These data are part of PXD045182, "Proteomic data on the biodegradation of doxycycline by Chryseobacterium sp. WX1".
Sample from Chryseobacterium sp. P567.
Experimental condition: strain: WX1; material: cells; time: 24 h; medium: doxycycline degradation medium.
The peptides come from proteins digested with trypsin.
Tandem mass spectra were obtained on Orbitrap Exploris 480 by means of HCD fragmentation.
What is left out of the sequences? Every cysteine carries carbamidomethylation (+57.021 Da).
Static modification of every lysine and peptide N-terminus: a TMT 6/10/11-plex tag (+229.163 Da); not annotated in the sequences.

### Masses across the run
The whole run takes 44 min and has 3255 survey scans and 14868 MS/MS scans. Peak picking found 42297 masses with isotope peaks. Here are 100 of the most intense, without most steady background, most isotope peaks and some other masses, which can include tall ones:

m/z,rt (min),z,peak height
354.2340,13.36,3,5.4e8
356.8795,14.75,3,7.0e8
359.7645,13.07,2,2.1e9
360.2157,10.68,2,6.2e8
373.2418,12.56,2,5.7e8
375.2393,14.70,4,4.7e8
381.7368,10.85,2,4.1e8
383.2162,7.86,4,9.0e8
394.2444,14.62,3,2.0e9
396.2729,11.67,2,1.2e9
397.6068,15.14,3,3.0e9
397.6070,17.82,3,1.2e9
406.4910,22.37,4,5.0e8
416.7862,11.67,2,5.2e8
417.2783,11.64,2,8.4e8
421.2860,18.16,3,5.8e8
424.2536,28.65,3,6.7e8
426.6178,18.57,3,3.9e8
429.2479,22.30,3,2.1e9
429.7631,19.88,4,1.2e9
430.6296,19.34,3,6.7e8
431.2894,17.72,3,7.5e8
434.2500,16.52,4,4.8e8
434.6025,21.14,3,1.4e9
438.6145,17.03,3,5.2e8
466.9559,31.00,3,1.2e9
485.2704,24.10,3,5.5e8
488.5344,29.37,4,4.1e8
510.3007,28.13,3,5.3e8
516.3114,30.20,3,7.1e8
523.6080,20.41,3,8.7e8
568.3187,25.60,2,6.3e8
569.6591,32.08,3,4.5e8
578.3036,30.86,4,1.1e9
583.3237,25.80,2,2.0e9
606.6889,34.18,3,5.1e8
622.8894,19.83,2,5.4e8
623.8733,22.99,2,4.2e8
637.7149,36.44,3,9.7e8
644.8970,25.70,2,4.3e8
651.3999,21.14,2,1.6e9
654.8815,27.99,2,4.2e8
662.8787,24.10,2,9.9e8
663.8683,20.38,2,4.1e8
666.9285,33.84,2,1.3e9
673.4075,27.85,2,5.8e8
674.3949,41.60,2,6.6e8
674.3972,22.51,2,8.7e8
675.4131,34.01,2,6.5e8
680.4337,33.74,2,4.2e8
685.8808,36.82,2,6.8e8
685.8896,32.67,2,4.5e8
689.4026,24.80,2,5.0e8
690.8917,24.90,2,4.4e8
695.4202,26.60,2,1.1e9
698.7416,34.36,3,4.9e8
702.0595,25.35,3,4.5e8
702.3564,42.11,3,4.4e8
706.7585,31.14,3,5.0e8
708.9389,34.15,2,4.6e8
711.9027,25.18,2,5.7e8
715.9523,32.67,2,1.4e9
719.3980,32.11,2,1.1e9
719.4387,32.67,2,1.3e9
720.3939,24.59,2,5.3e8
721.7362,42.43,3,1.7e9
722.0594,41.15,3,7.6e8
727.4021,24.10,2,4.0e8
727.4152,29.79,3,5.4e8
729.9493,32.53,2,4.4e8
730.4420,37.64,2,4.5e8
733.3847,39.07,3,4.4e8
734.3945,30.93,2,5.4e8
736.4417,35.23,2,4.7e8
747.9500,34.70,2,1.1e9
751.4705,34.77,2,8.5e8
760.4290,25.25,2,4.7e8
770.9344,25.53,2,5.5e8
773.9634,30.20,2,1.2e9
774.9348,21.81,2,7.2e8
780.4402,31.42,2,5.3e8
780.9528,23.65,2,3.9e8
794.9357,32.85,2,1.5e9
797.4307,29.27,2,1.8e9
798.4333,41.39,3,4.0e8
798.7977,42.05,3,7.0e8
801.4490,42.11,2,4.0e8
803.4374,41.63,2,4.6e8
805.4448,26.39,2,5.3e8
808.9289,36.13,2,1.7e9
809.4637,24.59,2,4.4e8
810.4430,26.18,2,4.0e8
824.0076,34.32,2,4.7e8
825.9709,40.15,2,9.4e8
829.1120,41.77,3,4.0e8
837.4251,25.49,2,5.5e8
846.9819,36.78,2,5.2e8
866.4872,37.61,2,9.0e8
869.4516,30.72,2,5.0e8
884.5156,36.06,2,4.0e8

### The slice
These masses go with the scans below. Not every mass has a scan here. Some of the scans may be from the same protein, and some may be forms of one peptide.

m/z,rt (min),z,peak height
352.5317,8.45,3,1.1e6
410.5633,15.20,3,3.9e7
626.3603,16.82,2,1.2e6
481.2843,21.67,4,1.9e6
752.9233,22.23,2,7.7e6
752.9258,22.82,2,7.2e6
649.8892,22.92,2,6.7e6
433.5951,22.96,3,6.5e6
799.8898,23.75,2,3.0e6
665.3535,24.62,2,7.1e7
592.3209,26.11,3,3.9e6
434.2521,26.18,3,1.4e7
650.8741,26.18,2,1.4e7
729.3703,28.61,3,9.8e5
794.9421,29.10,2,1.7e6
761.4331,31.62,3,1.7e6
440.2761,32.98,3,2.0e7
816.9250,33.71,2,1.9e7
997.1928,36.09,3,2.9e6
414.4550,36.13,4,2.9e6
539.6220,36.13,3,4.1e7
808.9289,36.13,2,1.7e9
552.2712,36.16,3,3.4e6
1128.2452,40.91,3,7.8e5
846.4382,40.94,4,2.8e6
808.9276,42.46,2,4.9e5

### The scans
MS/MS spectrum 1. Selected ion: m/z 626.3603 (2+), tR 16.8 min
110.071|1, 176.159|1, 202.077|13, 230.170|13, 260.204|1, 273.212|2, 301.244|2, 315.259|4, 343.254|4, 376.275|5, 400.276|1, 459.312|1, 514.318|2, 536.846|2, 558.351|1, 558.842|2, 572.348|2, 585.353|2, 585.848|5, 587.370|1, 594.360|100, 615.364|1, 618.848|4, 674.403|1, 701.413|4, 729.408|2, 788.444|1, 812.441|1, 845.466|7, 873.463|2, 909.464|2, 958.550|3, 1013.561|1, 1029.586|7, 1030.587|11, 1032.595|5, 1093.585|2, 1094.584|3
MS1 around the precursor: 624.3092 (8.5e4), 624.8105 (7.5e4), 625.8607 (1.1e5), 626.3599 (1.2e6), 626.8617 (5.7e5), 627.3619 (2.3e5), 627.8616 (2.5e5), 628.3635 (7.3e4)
Peptide candidates:
* IGNTNM(ox)K (prob. 90%)
Marked peaks: {"y1": 376.275, "y6": 909.464, "b1": 343.254, "b2": 400.276, "b3": 514.318, "b4": 615.364, "b5": 729.408, "y2-CH4SO": 459.312, "y4-CH4SO": 674.403, "y5-CH4SO": 788.444, "y6-CH4SO": 845.466, "b6-CH4SO": 812.441, "a1": 315.259, "a4": 587.370, "a5": 701.413, "precursor-CH4SO++": 594.360, "cleaved tag": 230.170}

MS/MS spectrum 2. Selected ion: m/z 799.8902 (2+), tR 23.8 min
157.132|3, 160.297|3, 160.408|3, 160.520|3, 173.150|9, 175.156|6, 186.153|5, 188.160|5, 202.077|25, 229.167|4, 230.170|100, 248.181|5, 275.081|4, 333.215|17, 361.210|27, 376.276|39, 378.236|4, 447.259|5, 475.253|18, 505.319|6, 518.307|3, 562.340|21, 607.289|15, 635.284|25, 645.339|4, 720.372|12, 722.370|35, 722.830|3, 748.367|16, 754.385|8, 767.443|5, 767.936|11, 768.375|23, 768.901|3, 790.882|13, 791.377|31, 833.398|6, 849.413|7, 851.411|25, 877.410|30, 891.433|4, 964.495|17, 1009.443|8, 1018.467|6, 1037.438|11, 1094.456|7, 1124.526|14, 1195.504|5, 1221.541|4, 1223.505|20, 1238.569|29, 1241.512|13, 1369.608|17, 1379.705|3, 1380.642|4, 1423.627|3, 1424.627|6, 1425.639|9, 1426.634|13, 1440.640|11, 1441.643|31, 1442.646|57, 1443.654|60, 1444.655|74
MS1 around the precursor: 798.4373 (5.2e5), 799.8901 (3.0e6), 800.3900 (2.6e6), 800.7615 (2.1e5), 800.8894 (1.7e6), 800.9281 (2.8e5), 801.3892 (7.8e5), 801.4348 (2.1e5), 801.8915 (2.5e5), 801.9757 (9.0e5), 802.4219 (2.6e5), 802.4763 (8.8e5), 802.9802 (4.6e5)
Peptide candidates:
* MNCLECGEK (prob. 99%)
Marked peaks: {"y1": 376.276, "y2": 505.319, "y3": 562.340, "y4": 722.370, "y5": 851.411, "y6": 964.495, "y7": 1124.526, "y8": 1238.569, "b1": 361.210, "b2": 475.253, "b3": 635.284, "b4": 748.367, "b5": 877.410, "b6": 1037.438, "b7": 1094.456, "b8": 1223.505, "y5-H2O": 833.398, "y8-NH3": 1221.541, "a1": 333.215, "a2": 447.259, "a3": 607.289, "a4": 720.372, "a5": 849.413, "a6": 1009.443, "a8": 1195.504, "precursor-H2O++": 790.882, "precursor-NH3++": 791.377, "internal NC": 275.081, "cleaved tag": 230.170}

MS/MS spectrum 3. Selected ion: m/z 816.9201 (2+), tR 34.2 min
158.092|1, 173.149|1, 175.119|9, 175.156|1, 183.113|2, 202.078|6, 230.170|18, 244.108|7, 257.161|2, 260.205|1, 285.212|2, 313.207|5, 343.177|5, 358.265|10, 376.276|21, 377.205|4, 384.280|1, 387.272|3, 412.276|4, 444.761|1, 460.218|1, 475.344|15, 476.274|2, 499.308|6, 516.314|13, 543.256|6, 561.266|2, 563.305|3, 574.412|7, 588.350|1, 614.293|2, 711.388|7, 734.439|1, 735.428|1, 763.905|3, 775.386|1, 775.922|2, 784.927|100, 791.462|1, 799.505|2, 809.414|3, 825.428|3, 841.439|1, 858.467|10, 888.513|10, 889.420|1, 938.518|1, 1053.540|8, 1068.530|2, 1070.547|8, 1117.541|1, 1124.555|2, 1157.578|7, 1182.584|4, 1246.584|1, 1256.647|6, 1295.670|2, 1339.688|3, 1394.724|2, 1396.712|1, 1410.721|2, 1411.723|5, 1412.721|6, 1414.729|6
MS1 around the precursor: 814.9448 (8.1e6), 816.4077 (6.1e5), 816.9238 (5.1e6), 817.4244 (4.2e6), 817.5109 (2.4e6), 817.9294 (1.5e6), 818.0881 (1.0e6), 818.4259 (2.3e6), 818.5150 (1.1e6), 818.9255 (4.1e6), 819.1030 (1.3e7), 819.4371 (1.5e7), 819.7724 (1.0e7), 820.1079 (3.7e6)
Peptide candidates:
* M(ox)VSPDNLDELVR (prob. 90%)
Marked peaks: {"y1": 175.119, "y3": 387.272, "y4": 516.314, "y7": 858.467, "y9": 1070.547, "y10": 1157.578, "y11": 1256.647, "b1": 377.205, "b2": 476.274, "b3": 563.305, "b5": 775.386, "b6": 889.420, "b8": 1117.541, "b9": 1246.584, "y1-NH3": 158.092, "y2-NH3": 257.161, "y7-NH3": 841.439, "b2-CH4SO": 412.276, "b3-CH4SO": 499.308, "b5-CH4SO": 711.388, "b6-CH4SO": 825.428, "b7-CH4SO": 938.518, "b8-CH4SO": 1053.540, "b9-CH4SO": 1182.584, "b10-CH4SO": 1295.670, "precursor-CH4SO++": 784.927, "cleaved tag": 230.170}

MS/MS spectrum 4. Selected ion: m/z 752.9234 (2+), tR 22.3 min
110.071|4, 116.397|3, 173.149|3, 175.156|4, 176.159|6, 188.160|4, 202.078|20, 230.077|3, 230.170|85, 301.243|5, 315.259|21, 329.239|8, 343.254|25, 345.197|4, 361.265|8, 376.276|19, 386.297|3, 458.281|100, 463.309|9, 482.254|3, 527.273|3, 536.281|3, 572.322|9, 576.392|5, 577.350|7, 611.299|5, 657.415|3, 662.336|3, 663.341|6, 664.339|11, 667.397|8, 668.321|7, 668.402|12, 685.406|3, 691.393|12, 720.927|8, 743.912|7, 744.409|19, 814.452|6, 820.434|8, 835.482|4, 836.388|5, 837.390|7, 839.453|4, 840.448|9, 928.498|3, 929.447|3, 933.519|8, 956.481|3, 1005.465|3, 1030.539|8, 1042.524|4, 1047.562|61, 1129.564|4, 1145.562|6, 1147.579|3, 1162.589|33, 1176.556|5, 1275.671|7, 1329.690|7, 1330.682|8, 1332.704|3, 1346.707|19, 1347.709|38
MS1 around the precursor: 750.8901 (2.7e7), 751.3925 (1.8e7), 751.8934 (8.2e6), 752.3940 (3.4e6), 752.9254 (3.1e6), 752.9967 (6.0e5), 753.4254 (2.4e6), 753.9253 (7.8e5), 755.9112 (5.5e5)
Peptide candidates:
* IN(deam)NLENNSK (prob. 99%)
Marked peaks: {"y1": 376.276, "y2": 463.309, "y3": 577.350, "y4": 691.393, "y5": 820.434, "y6": 933.519, "y7": 1047.562, "y8": 1162.589, "b1": 343.254, "b2": 458.281, "b3": 572.322, "b4": 685.406, "b5": 814.452, "b6": 928.498, "b8": 1129.564, "y7-NH3": 1030.539, "y8-NH3": 1145.562, "b4-H2O": 667.397, "a1": 315.259, "a4": 657.415, "precursor-H2O++": 743.912, "precursor-NH3++": 744.409, "internal N(deam)N": 230.077, "cleaved tag": 230.170}

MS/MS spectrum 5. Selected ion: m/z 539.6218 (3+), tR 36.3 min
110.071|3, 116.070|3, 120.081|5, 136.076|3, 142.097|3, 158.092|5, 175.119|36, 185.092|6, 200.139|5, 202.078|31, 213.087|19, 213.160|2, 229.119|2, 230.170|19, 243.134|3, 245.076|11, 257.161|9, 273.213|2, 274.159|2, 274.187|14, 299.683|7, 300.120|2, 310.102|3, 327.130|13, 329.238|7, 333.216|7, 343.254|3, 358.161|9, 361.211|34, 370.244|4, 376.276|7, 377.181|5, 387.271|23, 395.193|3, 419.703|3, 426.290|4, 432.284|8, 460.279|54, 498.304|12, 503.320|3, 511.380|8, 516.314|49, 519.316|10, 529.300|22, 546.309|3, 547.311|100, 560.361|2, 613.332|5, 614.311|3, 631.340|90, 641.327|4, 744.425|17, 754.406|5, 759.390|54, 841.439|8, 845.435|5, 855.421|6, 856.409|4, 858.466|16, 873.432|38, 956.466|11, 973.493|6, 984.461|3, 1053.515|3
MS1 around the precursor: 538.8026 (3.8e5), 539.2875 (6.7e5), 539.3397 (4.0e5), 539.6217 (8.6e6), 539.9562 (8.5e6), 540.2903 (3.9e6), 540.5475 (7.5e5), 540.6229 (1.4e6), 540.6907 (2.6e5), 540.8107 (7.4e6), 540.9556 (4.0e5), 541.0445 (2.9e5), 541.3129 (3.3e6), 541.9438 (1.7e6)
Compared with scan 3, the neutral mass is about 15.98 Da lighter. The peaks in common include scan 3's y1, y3, y4 and y7. Shifted by that mass: that scan's b3 to 547.311, b5 to 759.390, b6 to 873.432.
Peptide candidates:
* MVSPDNLDELVR (prob. 99%)
Marked peaks: {"y1": 175.119, "y2": 274.187, "y3": 387.271, "y4": 516.314, "y5": 631.340, "y6": 744.425, "y7": 858.466, "y8": 973.493, "b1": 361.211, "b2": 460.279, "b3": 547.311, "b5": 759.390, "b6": 873.432, "y1-NH3": 158.092, "y2-NH3": 257.161, "y3-NH3": 370.244, "y4-H2O": 498.304, "y5-H2O": 613.332, "y5-NH3": 614.311, "y7-NH3": 841.439, "y8-NH3": 956.466, "y9-NH3": 1053.515, "b3-H2O": 529.300, "b6-H2O": 855.421, "b6-NH3": 856.409, "a1": 333.216, "a2": 432.284, "a3": 519.316, "a6": 845.435, "internal SP": 185.092, "internal PD": 213.087, "internal LV": 213.160, "internal LD": 229.119, "internal EL": 243.134, "internal DE": 245.076, "internal SPD": 300.120, "internal PDN": 327.130, "internal LDE": 358.161, "cleaved tag": 230.170}

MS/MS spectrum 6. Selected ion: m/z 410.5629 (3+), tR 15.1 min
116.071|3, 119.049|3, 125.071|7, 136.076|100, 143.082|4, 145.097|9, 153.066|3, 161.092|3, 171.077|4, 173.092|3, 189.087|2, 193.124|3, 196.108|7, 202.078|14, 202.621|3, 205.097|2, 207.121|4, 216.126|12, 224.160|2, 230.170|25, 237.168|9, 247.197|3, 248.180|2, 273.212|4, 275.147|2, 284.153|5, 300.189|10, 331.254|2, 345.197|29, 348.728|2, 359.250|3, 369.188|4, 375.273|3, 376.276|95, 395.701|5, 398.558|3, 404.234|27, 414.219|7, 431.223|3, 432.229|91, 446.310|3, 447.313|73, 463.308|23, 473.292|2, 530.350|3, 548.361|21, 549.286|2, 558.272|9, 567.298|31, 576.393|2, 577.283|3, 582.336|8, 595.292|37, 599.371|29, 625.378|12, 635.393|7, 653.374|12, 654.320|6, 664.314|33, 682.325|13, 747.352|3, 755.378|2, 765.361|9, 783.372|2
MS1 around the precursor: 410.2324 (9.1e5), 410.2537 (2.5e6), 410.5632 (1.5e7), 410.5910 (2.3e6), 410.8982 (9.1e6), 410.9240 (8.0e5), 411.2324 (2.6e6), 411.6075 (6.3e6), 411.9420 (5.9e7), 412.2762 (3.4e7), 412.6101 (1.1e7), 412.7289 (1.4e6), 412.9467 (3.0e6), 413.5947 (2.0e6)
Peptide candidates:
* DSYSTAK (prob. 99%)
Marked peaks: {"y1": 376.276, "y2": 447.313, "y2++": 224.160, "y3": 548.361, "y4": 635.393, "b1": 345.197, "b2": 432.229, "b3": 595.292, "b4": 682.325, "b5": 783.372, "y1-NH3": 359.250, "y3-H2O": 530.350, "b2-H2O": 414.219, "b3-H2O": 577.283, "b4-H2O": 664.314, "b5-H2O": 765.361, "a2": 404.234, "a3": 567.298, "a5": 755.378, "internal TA-CO": 145.097, "internal ST-CO": 161.092, "internal ST-H2O": 171.077, "internal TA": 173.092, "internal ST": 189.087, "imm Y": 136.076, "cleaved tag": 230.170}

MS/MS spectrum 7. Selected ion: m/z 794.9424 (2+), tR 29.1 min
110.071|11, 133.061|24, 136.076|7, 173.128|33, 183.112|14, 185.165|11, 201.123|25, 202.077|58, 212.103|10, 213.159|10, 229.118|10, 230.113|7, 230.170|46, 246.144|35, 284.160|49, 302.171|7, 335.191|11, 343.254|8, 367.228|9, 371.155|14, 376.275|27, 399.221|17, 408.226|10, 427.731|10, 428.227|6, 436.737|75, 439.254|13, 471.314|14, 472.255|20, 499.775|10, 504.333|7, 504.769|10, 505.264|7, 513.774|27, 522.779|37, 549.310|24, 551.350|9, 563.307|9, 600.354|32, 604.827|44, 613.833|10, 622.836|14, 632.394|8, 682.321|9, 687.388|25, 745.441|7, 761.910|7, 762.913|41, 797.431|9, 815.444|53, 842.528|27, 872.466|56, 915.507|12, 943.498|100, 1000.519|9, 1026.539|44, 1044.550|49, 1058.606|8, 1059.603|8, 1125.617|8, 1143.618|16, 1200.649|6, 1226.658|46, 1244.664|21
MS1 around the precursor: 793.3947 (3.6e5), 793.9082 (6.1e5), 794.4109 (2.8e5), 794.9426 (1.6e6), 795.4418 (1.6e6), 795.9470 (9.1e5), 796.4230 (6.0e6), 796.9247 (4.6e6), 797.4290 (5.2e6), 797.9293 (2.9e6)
Peptide candidates:
* LQESQGATVTVIN (prob. 99%)
Marked peaks: {"y1": 133.061, "y2": 246.144, "b1": 343.254, "b2": 471.314, "b3": 600.354, "b4": 687.388, "b5": 815.444, "b6": 872.466, "b7": 943.498, "b8": 1044.550, "b9": 1143.618, "b10": 1244.664, "y2-NH3": 229.118, "b5-H2O": 797.431, "b8-H2O": 1026.539, "b9-H2O": 1125.617, "b10-H2O": 1226.658, "a7": 915.507, "internal GAT-H2O": 212.103, "internal GAT": 230.113, "internal TVT-H2O": 284.160, "internal TVT": 302.171, "cleaved tag": 230.170}

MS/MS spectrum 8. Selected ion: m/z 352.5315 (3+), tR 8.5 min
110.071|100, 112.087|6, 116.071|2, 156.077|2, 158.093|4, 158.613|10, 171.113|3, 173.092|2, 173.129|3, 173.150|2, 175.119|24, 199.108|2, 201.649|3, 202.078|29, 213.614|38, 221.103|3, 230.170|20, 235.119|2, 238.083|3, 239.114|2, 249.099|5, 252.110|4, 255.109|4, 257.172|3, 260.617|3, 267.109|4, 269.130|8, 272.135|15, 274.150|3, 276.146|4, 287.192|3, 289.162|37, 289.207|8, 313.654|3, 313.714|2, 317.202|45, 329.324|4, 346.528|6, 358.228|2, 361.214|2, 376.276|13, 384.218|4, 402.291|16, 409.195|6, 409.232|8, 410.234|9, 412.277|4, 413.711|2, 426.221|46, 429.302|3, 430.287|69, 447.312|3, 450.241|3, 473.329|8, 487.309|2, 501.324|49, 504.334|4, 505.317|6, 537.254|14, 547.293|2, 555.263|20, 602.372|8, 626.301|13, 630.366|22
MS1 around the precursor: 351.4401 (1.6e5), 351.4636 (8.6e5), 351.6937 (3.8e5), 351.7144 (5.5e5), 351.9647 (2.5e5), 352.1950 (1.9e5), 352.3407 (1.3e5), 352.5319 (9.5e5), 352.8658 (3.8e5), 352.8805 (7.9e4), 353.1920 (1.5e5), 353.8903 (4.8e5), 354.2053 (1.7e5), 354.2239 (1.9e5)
Peptide candidates:
* SLAEHNR (prob. 99%)
Marked peaks: {"y1": 175.119, "y2": 289.162, "y3": 426.221, "y3++": 213.614, "y4": 555.263, "y5": 626.301, "y5++": 313.654, "b1": 317.202, "b2": 430.287, "b3": 501.324, "b4": 630.366, "b5++": 384.218, "y1-NH3": 158.093, "y2-NH3": 272.135, "y3-NH3": 409.195, "y4-H2O": 537.254, "y4-H2O++": 269.130, "b2-H2O": 412.277, "a1": 289.207, "a2": 402.291, "a3": 473.329, "a4": 602.372, "precursor-H2O+++": 346.528, "internal EH-CO": 239.114, "internal EH-H2O": 249.099, "internal HN": 252.110, "internal EH": 267.109, "imm H": 110.071, "imm R-NH3": 112.087, "cleaved tag": 230.170}

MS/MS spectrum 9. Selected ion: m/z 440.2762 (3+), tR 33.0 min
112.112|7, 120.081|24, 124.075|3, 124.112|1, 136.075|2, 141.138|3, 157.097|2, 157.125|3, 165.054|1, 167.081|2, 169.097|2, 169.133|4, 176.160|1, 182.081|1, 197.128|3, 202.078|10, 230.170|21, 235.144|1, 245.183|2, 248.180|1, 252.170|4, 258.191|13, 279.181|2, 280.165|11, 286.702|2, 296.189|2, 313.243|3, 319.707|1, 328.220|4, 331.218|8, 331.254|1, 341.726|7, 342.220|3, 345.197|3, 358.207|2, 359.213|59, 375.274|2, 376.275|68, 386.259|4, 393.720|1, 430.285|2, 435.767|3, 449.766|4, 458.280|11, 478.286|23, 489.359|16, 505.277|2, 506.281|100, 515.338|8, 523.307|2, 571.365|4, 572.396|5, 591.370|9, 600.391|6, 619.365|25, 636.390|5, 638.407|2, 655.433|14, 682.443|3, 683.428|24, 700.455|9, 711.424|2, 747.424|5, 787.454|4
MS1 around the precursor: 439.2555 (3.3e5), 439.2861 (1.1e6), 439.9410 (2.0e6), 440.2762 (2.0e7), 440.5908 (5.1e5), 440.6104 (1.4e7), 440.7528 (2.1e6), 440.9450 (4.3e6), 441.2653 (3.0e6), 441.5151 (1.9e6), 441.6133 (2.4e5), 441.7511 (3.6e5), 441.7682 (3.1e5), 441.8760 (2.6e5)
Peptide candidates:
* EFIQT(-h2o)LK (prob. 90%)
Marked peaks: {"y1": 376.275, "y2": 489.359, "y2++": 245.183, "y3": 572.396, "y3++": 286.702, "y4": 700.455, "b1": 359.213, "b2": 506.281, "b3": 619.365, "b4": 747.424, "y4-H2O": 682.443, "y4-NH3": 683.428, "y4-H2O++": 341.726, "y4-NH3++": 342.220, "a1": 331.218, "a2": 478.286, "a3": 591.370, "internal T(-h2o)L-CO": 169.133, "internal T(-h2o)L": 197.128, "imm F": 120.081, "cleaved tag": 230.170}

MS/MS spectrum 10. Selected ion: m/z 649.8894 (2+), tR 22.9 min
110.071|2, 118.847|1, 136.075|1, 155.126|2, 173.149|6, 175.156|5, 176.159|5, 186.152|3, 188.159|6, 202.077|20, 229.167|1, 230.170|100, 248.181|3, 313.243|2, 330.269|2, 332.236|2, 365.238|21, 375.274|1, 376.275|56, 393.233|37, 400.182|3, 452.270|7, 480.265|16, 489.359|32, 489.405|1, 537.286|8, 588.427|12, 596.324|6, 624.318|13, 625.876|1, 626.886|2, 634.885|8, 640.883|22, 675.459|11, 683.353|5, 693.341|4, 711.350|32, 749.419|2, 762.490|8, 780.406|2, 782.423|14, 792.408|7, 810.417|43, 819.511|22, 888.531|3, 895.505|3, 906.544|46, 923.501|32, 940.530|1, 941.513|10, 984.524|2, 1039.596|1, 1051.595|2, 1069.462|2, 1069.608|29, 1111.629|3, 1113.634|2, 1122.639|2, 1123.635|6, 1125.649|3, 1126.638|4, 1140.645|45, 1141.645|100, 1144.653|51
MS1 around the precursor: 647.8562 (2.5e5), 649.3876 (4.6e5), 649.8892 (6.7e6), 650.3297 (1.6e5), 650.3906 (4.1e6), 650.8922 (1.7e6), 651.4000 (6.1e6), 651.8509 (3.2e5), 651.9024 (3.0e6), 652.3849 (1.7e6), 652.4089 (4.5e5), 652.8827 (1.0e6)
Peptide candidates:
* YSGSSVIK (prob. 99%)
Marked peaks: {"y1": 376.275, "y2": 489.359, "y3": 588.427, "y4": 675.459, "y5": 762.490, "y6": 819.511, "y7": 906.544, "b1": 393.233, "b2": 480.265, "b3": 537.286, "b4": 624.318, "b5": 711.350, "b6": 810.417, "b7": 923.501, "y7-H2O": 888.531, "b5-H2O": 693.341, "b6-H2O": 792.408, "a1": 365.238, "a2": 452.270, "a4": 596.324, "a5": 683.353, "a6": 782.423, "a7": 895.505, "precursor-H2O++": 640.883, "imm Y": 136.075, "cleaved tag": 230.170}

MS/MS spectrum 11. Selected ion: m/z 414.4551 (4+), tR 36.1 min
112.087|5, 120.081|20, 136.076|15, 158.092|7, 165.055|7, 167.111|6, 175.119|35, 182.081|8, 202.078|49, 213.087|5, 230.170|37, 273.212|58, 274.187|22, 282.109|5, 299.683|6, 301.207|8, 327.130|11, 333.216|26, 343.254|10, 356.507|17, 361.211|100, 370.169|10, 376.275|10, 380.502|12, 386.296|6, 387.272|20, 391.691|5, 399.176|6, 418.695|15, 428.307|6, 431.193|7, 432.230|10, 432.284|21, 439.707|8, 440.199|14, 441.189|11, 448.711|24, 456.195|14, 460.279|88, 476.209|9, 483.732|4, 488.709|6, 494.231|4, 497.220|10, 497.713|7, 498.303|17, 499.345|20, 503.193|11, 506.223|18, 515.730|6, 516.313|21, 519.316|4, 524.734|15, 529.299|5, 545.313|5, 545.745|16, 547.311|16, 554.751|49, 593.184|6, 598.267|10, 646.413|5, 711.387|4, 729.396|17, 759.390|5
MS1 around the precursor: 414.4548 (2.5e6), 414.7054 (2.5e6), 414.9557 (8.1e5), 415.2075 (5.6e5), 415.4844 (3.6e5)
Against scan 5, the neutral mass is about 37.95 Da heavier. Shared peaks include scan 5's b1, b2, b3, b5, y1, y2, y3 and y4.
Peptide candidates:
* MVSPDNLDELVR with a calcium ion in place of two protons (+37.947 Da); the site is not settled (prob. 90%)
Marked peaks: {"y1": 175.119, "y2": 274.187, "y3": 387.272, "y4": 516.313, "y6++": 391.691, "y7++": 448.711, "y8++": 506.223, "y9++": 554.751, "y10++": 598.267, "b1": 361.211, "b2": 460.279, "b3": 547.311, "b5": 759.390, "y1-NH3": 158.092, "y4-H2O": 498.303, "y7-H2O++": 439.707, "y7-NH3++": 440.199, "y8-H2O++": 497.220, "y8-NH3++": 497.713, "y9-H2O++": 545.745, "b3-H2O": 529.299, "a1": 333.216, "a2": 432.284, "a3": 519.316, "internal PD": 213.087, "internal PDN": 327.130, "internal PDNLD(ca)": 593.184, "imm R-NH3": 112.087, "cleaved tag": 230.170}

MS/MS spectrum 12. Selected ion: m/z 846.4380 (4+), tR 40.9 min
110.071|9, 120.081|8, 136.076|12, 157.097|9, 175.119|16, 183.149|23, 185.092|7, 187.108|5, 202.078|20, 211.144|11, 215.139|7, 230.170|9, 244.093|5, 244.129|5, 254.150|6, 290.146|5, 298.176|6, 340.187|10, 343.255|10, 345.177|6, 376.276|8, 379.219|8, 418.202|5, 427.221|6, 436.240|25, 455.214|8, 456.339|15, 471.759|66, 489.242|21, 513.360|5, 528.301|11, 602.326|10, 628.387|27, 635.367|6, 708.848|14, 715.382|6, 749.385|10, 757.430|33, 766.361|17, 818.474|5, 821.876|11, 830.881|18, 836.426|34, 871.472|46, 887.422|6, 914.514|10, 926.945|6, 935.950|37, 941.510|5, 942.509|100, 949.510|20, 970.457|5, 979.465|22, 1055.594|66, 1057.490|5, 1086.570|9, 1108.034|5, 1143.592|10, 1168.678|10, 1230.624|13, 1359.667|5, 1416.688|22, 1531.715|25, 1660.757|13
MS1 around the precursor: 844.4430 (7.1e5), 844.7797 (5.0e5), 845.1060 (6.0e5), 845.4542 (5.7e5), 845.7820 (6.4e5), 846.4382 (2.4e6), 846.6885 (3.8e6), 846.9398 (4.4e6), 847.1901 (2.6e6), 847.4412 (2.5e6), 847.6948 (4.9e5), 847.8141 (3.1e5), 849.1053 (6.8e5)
Peptide candidates:
* IIGDENALITGVSPIEN(deam)GESGHLSFIAQDR (prob. 99%)
Marked peaks: {"y1": 175.119, "y2": 290.146, "y3": 418.202, "y4": 489.242, "y5": 602.326, "y7": 836.426, "y8": 949.510, "y9": 1086.570, "y10": 1143.592, "y11": 1230.624, "y12": 1359.667, "y13": 1416.688, "y13++": 708.848, "y14": 1531.715, "y14++": 766.361, "y15": 1660.757, "y15++": 830.881, "y16++": 887.422, "y17++": 935.950, "y18++": 979.465, "y21++": 1108.034, "b1": 343.255, "b2": 456.339, "b3": 513.360, "b4": 628.387, "b5": 757.430, "b6": 871.472, "b7": 942.509, "b8": 1055.594, "b9": 1168.678, "y15-H2O++": 821.876, "y17-H2O++": 926.945, "y18-H2O++": 970.457, "a7": 914.514, "internal GV": 157.097, "internal PI-CO": 183.149, "internal SP": 185.092, "internal VS": 187.108, "internal PI": 211.144, "internal IT": 215.139, "internal EN": 244.093, "internal GVS": 244.129, "internal SPI": 298.176, "internal PIE": 340.187, "internal TGVS": 345.177, "internal SPIE": 427.221, "internal PIEN(deam)": 455.214, "imm H": 110.071, "imm F": 120.081, "cleaved tag": 230.170}

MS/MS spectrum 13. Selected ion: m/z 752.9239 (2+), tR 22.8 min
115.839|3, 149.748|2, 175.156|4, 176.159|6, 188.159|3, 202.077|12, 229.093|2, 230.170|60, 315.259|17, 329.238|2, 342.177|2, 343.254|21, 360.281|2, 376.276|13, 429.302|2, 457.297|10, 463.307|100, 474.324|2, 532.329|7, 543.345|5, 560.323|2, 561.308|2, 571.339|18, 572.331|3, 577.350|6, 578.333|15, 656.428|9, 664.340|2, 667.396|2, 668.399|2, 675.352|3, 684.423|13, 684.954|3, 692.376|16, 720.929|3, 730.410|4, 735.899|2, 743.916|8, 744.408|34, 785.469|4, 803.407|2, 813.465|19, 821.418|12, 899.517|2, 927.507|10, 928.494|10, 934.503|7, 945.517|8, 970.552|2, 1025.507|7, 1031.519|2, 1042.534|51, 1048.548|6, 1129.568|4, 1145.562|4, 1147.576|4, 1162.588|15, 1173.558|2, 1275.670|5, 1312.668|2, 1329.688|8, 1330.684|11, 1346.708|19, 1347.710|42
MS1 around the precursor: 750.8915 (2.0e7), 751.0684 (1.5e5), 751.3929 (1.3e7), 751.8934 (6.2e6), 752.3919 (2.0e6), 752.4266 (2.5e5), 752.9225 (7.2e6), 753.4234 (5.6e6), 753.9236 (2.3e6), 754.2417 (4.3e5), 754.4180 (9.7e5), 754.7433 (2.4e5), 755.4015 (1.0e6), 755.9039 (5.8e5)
Same precursor as scan 4. A modification may sit on another residue here, which would move the fragments between the two sites. Recurring here: that scan's b1, b8, y1, y2 and y8.
Peptide candidates:
* INNLENN(deam)SK (prob. 99%)
Marked peaks: {"y1": 376.276, "y2": 463.307, "y3": 578.333, "y4": 692.376, "y5": 821.418, "y6": 934.503, "y7": 1048.548, "y8": 1162.588, "b1": 343.254, "b2": 457.297, "b3": 571.339, "b4": 684.423, "b5": 813.465, "b6": 927.507, "b7": 1042.534, "b8": 1129.568, "y3-H2O": 560.323, "y3-NH3": 561.308, "y4-NH3": 675.352, "y5-H2O": 803.407, "y7-NH3": 1031.519, "y8-NH3": 1145.562, "b4-NH3": 667.396, "b7-NH3": 1025.507, "a1": 315.259, "a2": 429.302, "a3": 543.345, "a4": 656.428, "a5": 785.469, "a6": 899.517, "precursor-H2O++": 743.916, "precursor-NH3++": 744.408, "internal NN": 229.093, "internal NNL": 342.177, "cleaved tag": 230.170}

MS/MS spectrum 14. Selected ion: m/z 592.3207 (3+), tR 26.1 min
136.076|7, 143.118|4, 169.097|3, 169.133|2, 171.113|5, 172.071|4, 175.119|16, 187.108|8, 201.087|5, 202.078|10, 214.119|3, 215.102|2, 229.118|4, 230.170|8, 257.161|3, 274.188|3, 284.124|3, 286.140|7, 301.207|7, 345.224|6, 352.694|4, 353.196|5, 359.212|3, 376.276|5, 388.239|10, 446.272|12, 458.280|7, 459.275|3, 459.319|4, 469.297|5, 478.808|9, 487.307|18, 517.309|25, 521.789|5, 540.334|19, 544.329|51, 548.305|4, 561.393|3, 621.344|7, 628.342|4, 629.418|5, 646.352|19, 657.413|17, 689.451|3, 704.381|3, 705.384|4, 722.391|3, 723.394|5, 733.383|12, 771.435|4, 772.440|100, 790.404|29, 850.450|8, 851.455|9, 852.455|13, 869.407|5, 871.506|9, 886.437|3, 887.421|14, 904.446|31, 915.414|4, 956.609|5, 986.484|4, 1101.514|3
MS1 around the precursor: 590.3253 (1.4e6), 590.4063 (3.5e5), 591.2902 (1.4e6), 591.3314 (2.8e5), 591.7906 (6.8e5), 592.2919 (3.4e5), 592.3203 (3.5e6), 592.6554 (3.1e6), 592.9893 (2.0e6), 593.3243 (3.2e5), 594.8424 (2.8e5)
Peptide candidates:
* ASVGLDVNGSEATAVR (prob. 99%)
Marked peaks: {"y1": 175.119, "y2": 274.188, "y3": 345.224, "y4": 446.272, "y5": 517.309, "y6": 646.352, "y7": 733.383, "y8": 790.404, "y9": 904.446, "b1": 301.207, "b2": 388.239, "b3": 487.307, "b4": 544.329, "b5": 657.413, "b6": 772.440, "b7": 871.506, "y2-NH3": 257.161, "y6-H2O": 628.342, "y9-H2O": 886.437, "y9-NH3": 887.421, "y10-NH3": 986.484, "y11-NH3": 1101.514, "b3-H2O": 469.297, "a5": 629.418, "internal GL-CO": 143.118, "internal SV-H2O": 169.097, "internal GL": 171.113, "internal NG": 172.071, "internal SV": 187.108, "internal EA": 201.087, "internal VN": 214.119, "internal DV": 215.102, "internal LD": 229.118, "internal GLD": 286.140, "cleaved tag": 230.170}

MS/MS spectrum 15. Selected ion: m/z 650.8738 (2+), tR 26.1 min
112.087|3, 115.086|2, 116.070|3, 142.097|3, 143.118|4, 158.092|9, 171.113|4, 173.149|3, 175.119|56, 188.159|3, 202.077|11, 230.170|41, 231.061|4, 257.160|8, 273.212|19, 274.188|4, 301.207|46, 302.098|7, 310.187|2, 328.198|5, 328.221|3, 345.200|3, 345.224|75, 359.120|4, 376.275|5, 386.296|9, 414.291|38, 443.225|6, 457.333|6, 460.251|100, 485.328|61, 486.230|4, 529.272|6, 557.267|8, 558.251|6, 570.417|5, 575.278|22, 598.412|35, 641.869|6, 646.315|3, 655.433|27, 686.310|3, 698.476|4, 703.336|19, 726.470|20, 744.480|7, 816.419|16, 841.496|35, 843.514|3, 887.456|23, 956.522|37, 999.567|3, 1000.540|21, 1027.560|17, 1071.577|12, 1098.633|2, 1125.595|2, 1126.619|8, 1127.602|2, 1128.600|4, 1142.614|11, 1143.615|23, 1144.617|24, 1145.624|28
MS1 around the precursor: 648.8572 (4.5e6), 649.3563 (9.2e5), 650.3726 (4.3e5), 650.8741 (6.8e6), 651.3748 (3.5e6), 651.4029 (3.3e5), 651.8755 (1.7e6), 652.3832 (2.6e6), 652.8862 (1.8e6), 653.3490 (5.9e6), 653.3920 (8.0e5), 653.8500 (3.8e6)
Peptide candidates:
* ALAIGAN(deam)DAVR (prob. 99%)
Marked peaks: {"y1": 175.119, "y2": 274.188, "y3": 345.224, "y4": 460.251, "y5": 575.278, "y6": 646.315, "y7": 703.336, "y8": 816.419, "y9": 887.456, "y10": 1000.540, "b1": 301.207, "b2": 414.291, "b3": 485.328, "b4": 598.412, "b5": 655.433, "b6": 726.470, "b7": 841.496, "b8": 956.522, "b9": 1027.560, "b10": 1126.619, "y1-NH3": 158.092, "y2-NH3": 257.160, "y3-NH3": 328.198, "y4-NH3": 443.225, "y5-H2O": 557.267, "y5-NH3": 558.251, "y7-NH3": 686.310, "a1": 273.212, "a2": 386.296, "a3": 457.333, "a4": 570.417, "a6": 698.476, "a9": 999.567, "a10": 1098.633, "precursor-H2O++": 641.869, "internal IG-CO": 143.118, "internal IG": 171.113, "internal N(deam)D": 231.061, "internal AN(deam)D": 302.098, "internal GAN(deam)D": 359.120, "imm R-NH3": 112.087, "cleaved tag": 230.170}

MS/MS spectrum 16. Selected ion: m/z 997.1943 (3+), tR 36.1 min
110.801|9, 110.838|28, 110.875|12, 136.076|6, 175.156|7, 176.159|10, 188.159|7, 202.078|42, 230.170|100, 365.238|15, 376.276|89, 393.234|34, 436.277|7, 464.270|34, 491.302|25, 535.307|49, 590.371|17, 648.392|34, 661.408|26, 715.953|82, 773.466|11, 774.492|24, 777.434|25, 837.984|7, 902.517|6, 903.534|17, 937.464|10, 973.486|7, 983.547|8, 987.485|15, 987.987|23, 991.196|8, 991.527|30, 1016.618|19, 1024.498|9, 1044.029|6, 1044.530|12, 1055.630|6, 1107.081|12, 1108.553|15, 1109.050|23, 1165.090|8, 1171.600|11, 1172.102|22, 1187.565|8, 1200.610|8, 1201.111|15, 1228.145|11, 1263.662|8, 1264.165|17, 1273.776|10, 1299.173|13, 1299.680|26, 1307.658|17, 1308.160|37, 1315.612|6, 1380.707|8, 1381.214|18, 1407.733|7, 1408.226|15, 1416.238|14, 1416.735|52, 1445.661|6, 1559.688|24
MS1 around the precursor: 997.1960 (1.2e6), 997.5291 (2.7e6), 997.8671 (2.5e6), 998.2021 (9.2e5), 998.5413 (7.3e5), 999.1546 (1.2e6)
Peptide candidates:
* YAAIECSYQEDGKLELAVDK (prob. 99%)
Marked peaks: {"y1": 376.276, "y2": 491.302, "y3": 590.371, "y4": 661.408, "y5": 774.492, "y6": 903.534, "y7": 1016.618, "y9++": 715.953, "y10++": 773.466, "y11++": 837.984, "y13++": 983.547, "y15++": 1107.081, "y16++": 1171.600, "y17++": 1228.145, "y18++": 1263.662, "y19++": 1299.173, "b1": 393.234, "b2": 464.270, "b3": 535.307, "b4": 648.392, "b5": 777.434, "b6": 937.464, "b7": 1024.498, "b8": 1187.565, "b9": 1315.612, "b11": 1559.688, "b13++": 987.485, "b14++": 1044.029, "b15++": 1108.553, "b16++": 1165.090, "b17++": 1200.610, "b19++": 1307.658, "a1": 365.238, "a2": 436.277, "precursor-H2O+++": 991.196, "precursor-NH3+++": 991.527, "imm Y": 136.076, "cleaved tag": 230.170, "b13++ 13C": 987.987, "b14++ 13C": 1044.530, "b15++ 13C": 1109.050, "y16++ 13C": 1172.102, "b17++ 13C": 1201.111, "y18++ 13C": 1264.165, "y19++ 13C": 1299.680, "b19++ 13C": 1308.160}

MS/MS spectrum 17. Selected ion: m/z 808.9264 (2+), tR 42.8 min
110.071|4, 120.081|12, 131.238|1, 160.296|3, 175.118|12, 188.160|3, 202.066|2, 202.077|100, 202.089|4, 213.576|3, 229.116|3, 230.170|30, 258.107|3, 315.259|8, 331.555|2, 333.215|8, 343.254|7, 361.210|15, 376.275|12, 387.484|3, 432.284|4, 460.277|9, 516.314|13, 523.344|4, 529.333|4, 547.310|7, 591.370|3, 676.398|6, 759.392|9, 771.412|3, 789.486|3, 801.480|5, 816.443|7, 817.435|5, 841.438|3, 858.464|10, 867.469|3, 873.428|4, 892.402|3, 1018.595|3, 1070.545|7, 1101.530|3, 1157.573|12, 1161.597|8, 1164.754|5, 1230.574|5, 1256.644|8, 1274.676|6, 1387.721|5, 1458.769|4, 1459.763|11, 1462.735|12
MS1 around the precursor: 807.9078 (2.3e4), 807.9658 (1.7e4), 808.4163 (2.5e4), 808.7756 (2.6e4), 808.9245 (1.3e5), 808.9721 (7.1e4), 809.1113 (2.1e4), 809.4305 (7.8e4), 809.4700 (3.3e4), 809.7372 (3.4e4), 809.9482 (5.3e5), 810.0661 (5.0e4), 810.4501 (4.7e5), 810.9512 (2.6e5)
Same neutral mass as scan 5, at another charge, but 6 min later. The peaks in common include scan 5's b1, b2, b3, b5, b6, y1, y4 and y7.
Peptide candidates:
* MVSPDNLDELVR (prob. 99%)
Marked peaks: {"y1": 175.118, "y4": 516.314, "y7": 858.464, "y9": 1070.545, "y10": 1157.573, "y11": 1256.644, "b1": 361.210, "b2": 460.277, "b3": 547.310, "b5": 759.392, "b6": 873.428, "b8": 1101.530, "b9": 1230.574, "y7-NH3": 841.438, "a1": 333.215, "a2": 432.284, "cleaved tag": 230.170}

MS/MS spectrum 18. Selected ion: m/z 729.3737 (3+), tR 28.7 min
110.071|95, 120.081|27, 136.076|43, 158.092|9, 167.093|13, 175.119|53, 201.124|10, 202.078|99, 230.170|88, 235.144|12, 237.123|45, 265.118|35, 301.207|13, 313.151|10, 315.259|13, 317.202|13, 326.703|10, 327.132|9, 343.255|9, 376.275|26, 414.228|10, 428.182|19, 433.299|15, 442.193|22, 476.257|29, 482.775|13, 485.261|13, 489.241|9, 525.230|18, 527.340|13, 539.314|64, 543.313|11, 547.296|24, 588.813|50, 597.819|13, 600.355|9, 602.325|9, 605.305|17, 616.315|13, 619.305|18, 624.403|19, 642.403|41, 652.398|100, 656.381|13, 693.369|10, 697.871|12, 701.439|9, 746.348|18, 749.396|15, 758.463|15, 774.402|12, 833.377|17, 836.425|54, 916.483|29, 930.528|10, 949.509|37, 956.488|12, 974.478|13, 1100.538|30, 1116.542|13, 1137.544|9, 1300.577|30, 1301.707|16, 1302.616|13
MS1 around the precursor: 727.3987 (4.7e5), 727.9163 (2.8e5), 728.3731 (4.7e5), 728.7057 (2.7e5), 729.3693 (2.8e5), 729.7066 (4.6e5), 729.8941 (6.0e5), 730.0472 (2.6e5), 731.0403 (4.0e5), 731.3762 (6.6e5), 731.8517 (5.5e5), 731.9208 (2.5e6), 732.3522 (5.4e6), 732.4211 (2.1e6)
Against scan 12, the neutral mass is about 1196.62 Da lighter. Recurring here: scan 12's y1, y4, y5, y7 and y8.
Peptide candidates:
* SPIENGESGHLSFIAQDR (prob. 99%)
Marked peaks: {"y1": 175.119, "y4": 489.241, "y5": 602.325, "y6": 749.396, "y7": 836.425, "y8": 949.509, "b1": 317.202, "b3": 527.340, "b4": 656.381, "b7": 956.488, "b9": 1100.538, "b10++": 619.305, "y1-NH3": 158.092, "imm H": 110.071, "imm F": 120.081, "cleaved tag": 230.170}

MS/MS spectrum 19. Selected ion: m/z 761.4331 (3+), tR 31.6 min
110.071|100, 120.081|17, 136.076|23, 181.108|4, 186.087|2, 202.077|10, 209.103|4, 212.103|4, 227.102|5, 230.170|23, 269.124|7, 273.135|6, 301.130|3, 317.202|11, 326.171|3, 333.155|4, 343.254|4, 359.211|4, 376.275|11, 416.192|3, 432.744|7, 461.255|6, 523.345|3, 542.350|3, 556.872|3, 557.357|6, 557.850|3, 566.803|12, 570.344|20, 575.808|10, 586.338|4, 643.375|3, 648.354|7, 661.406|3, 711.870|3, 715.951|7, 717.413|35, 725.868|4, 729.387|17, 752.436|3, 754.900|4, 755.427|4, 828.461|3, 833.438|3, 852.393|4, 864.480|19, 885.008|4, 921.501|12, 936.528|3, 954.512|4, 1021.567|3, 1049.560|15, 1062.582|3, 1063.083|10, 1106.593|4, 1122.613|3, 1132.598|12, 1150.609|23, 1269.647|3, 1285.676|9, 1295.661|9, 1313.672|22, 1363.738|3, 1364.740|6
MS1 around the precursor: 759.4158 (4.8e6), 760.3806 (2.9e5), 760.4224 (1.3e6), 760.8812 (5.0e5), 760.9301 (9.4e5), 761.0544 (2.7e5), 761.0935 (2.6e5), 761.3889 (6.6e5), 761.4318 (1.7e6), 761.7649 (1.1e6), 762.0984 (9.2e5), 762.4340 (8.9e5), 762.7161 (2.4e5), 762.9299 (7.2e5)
Relative to scan 16, this peptide measures about 707.28 Da lighter. Shared peaks include scan 16's y1, y4 and y9++. Shifted by that mass, divided by the ion's charge: that scan's b11 to 852.393 (b5 here), b15++ to 754.900 (b9++ here).
Peptide candidates:
* SYQEDGKLELAVDK (prob. 60%)
Marked peaks: {"y1": 376.275, "y4": 661.406, "y9++": 715.951, "b1": 317.202, "b5": 852.393, "b9++": 754.900, "precursor-H2O+++": 755.427, "imm Y": 136.076, "cleaved tag": 230.170}

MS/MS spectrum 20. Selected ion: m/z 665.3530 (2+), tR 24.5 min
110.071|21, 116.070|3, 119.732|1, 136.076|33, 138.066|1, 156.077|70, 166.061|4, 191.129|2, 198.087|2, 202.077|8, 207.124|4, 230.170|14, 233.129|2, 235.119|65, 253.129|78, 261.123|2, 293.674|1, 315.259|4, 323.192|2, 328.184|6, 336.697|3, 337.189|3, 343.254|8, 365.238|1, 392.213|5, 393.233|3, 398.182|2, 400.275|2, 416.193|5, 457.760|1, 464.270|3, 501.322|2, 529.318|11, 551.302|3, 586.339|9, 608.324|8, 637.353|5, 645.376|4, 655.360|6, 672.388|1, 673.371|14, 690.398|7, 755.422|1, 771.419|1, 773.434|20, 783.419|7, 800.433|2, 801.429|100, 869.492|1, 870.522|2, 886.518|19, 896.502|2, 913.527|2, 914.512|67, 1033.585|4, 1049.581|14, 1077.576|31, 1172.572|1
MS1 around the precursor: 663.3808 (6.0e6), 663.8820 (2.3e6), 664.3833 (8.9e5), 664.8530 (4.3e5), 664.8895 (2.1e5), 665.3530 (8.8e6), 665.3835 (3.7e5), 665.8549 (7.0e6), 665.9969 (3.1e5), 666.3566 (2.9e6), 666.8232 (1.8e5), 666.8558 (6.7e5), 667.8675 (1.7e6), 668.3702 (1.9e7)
Peptide candidates:
* IGEGSQIYPH (prob. 99%)
Marked peaks: {"y1": 156.077, "y2": 253.129, "y3": 416.193, "b1": 343.254, "b2": 400.275, "b3": 529.318, "b4": 586.339, "b5": 673.371, "b6": 801.429, "b7": 914.512, "b8": 1077.576, "y1-H2O": 138.066, "y2-H2O": 235.119, "y3-H2O": 398.182, "b5-H2O": 655.360, "b6-H2O": 783.419, "b7-H2O": 896.502, "a1": 315.259, "a3": 501.322, "a5": 645.376, "a6": 773.434, "a7": 886.518, "a8": 1049.581, "internal YP-CO": 233.129, "internal YP": 261.123, "imm H": 110.071, "imm Y": 136.076, "cleaved tag": 230.170}

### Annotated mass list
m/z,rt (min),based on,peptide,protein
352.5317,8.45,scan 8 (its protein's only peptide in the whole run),SLAEHNR,NADPH-dependent oxidoreductase (A0A411DQ36) (rests on one peptide)
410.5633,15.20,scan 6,DSYSTAK,Electron transfer flavoprotein subunit beta (A0A411DIA4)
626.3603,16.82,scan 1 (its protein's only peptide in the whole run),IGNTNM(ox)K,Peptidase domain-containing ABC transporter (A0A411DSP6) (rests on one peptide)
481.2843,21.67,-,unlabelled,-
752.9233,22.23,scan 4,IN(deam)NLENNSK,lpxD
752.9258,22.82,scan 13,INNLENN(deam)SK,lpxD
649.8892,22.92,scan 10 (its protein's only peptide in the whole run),YSGSSVIK,L-threonylcarbamoyladenylate synthase (A0A4U8VXN2) (rests on one peptide)
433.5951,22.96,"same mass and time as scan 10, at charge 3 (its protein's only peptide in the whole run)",YSGSSVIK,L-threonylcarbamoyladenylate synthase (A0A4U8VXN2) (rests on one peptide)
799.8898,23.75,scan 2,MNCLECGEK,DUF2116 family Zn-ribbon domain-containing protein (A0AAD0YTZ8)
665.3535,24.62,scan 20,IGEGSQIYPH,lpxD
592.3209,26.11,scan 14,ASVGLDVNGSEATAVR,Electron transfer flavoprotein subunit beta (A0A411DIA4)
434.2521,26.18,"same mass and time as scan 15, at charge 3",ALAIGAN(deam)DAVR,Electron transfer flavoprotein subunit beta (A0A411DIA4)
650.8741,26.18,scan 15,ALAIGAN(deam)DAVR,Electron transfer flavoprotein subunit beta (A0A411DIA4)
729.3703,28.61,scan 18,SPIENGESGHLSFIAQDR,lpxD
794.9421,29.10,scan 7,LQESQGATVTVIN,Electron transfer flavoprotein subunit beta (A0A411DIA4)
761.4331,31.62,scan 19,SYQEDGKLELAVDK (uncertain),"Uncharacterized protein (A0A411DLN3), if the peptide is right"
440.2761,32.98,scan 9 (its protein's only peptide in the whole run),EFIQT(-h2o)LK,secY (rests on one peptide)
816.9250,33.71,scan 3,M(ox)VSPDNLDELVR,Electron transfer flavoprotein subunit beta (A0A411DIA4)
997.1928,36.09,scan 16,YAAIECSYQEDGKLELAVDK,Uncharacterized protein (A0A411DLN3)
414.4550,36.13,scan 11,"MVSPDNLDELVR and a calcium ion in place of two protons (+37.947 Da), position not fixed by the fragments",Electron transfer flavoprotein subunit beta (A0A411DIA4)
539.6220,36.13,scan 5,MVSPDNLDELVR,Electron transfer flavoprotein subunit beta (A0A411DIA4)
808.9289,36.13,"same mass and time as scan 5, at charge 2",MVSPDNLDELVR,Electron transfer flavoprotein subunit beta (A0A411DIA4)
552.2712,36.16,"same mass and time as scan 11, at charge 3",MVSPDNLDELVR with a calcium ion in place of two protons (+37.947 Da) (unlocalised),Electron transfer flavoprotein subunit beta (A0A411DIA4)
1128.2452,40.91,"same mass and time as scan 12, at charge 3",IIGDENALITGVSPIEN(deam)GESGHLSFIAQDR,lpxD
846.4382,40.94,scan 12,IIGDENALITGVSPIEN(deam)GESGHLSFIAQDR,lpxD
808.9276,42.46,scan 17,MVSPDNLDELVR,Electron transfer flavoprotein subunit beta (A0A411DIA4)

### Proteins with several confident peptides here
- Scans 3, 5, 6, 7, 11, 14, 15 and 17: 5 peptides of Electron transfer flavoprotein subunit beta (EU348_02610, A0A411DIA4, Chryseobacterium indologenes). These scans cover residues 49-61, 74-84, 91-97, 140-155 and 228-239 of its 248 residues.
- Scans 4, 12, 13, 18 and 20: 4 peptides of UDP-3-O-acylglucosamine N-acyltransferase (lpxD, A0A411DJJ8, Chryseobacterium indologenes). These scans cover residues 16-45, 131-140 and 330-338 of its 343 residues.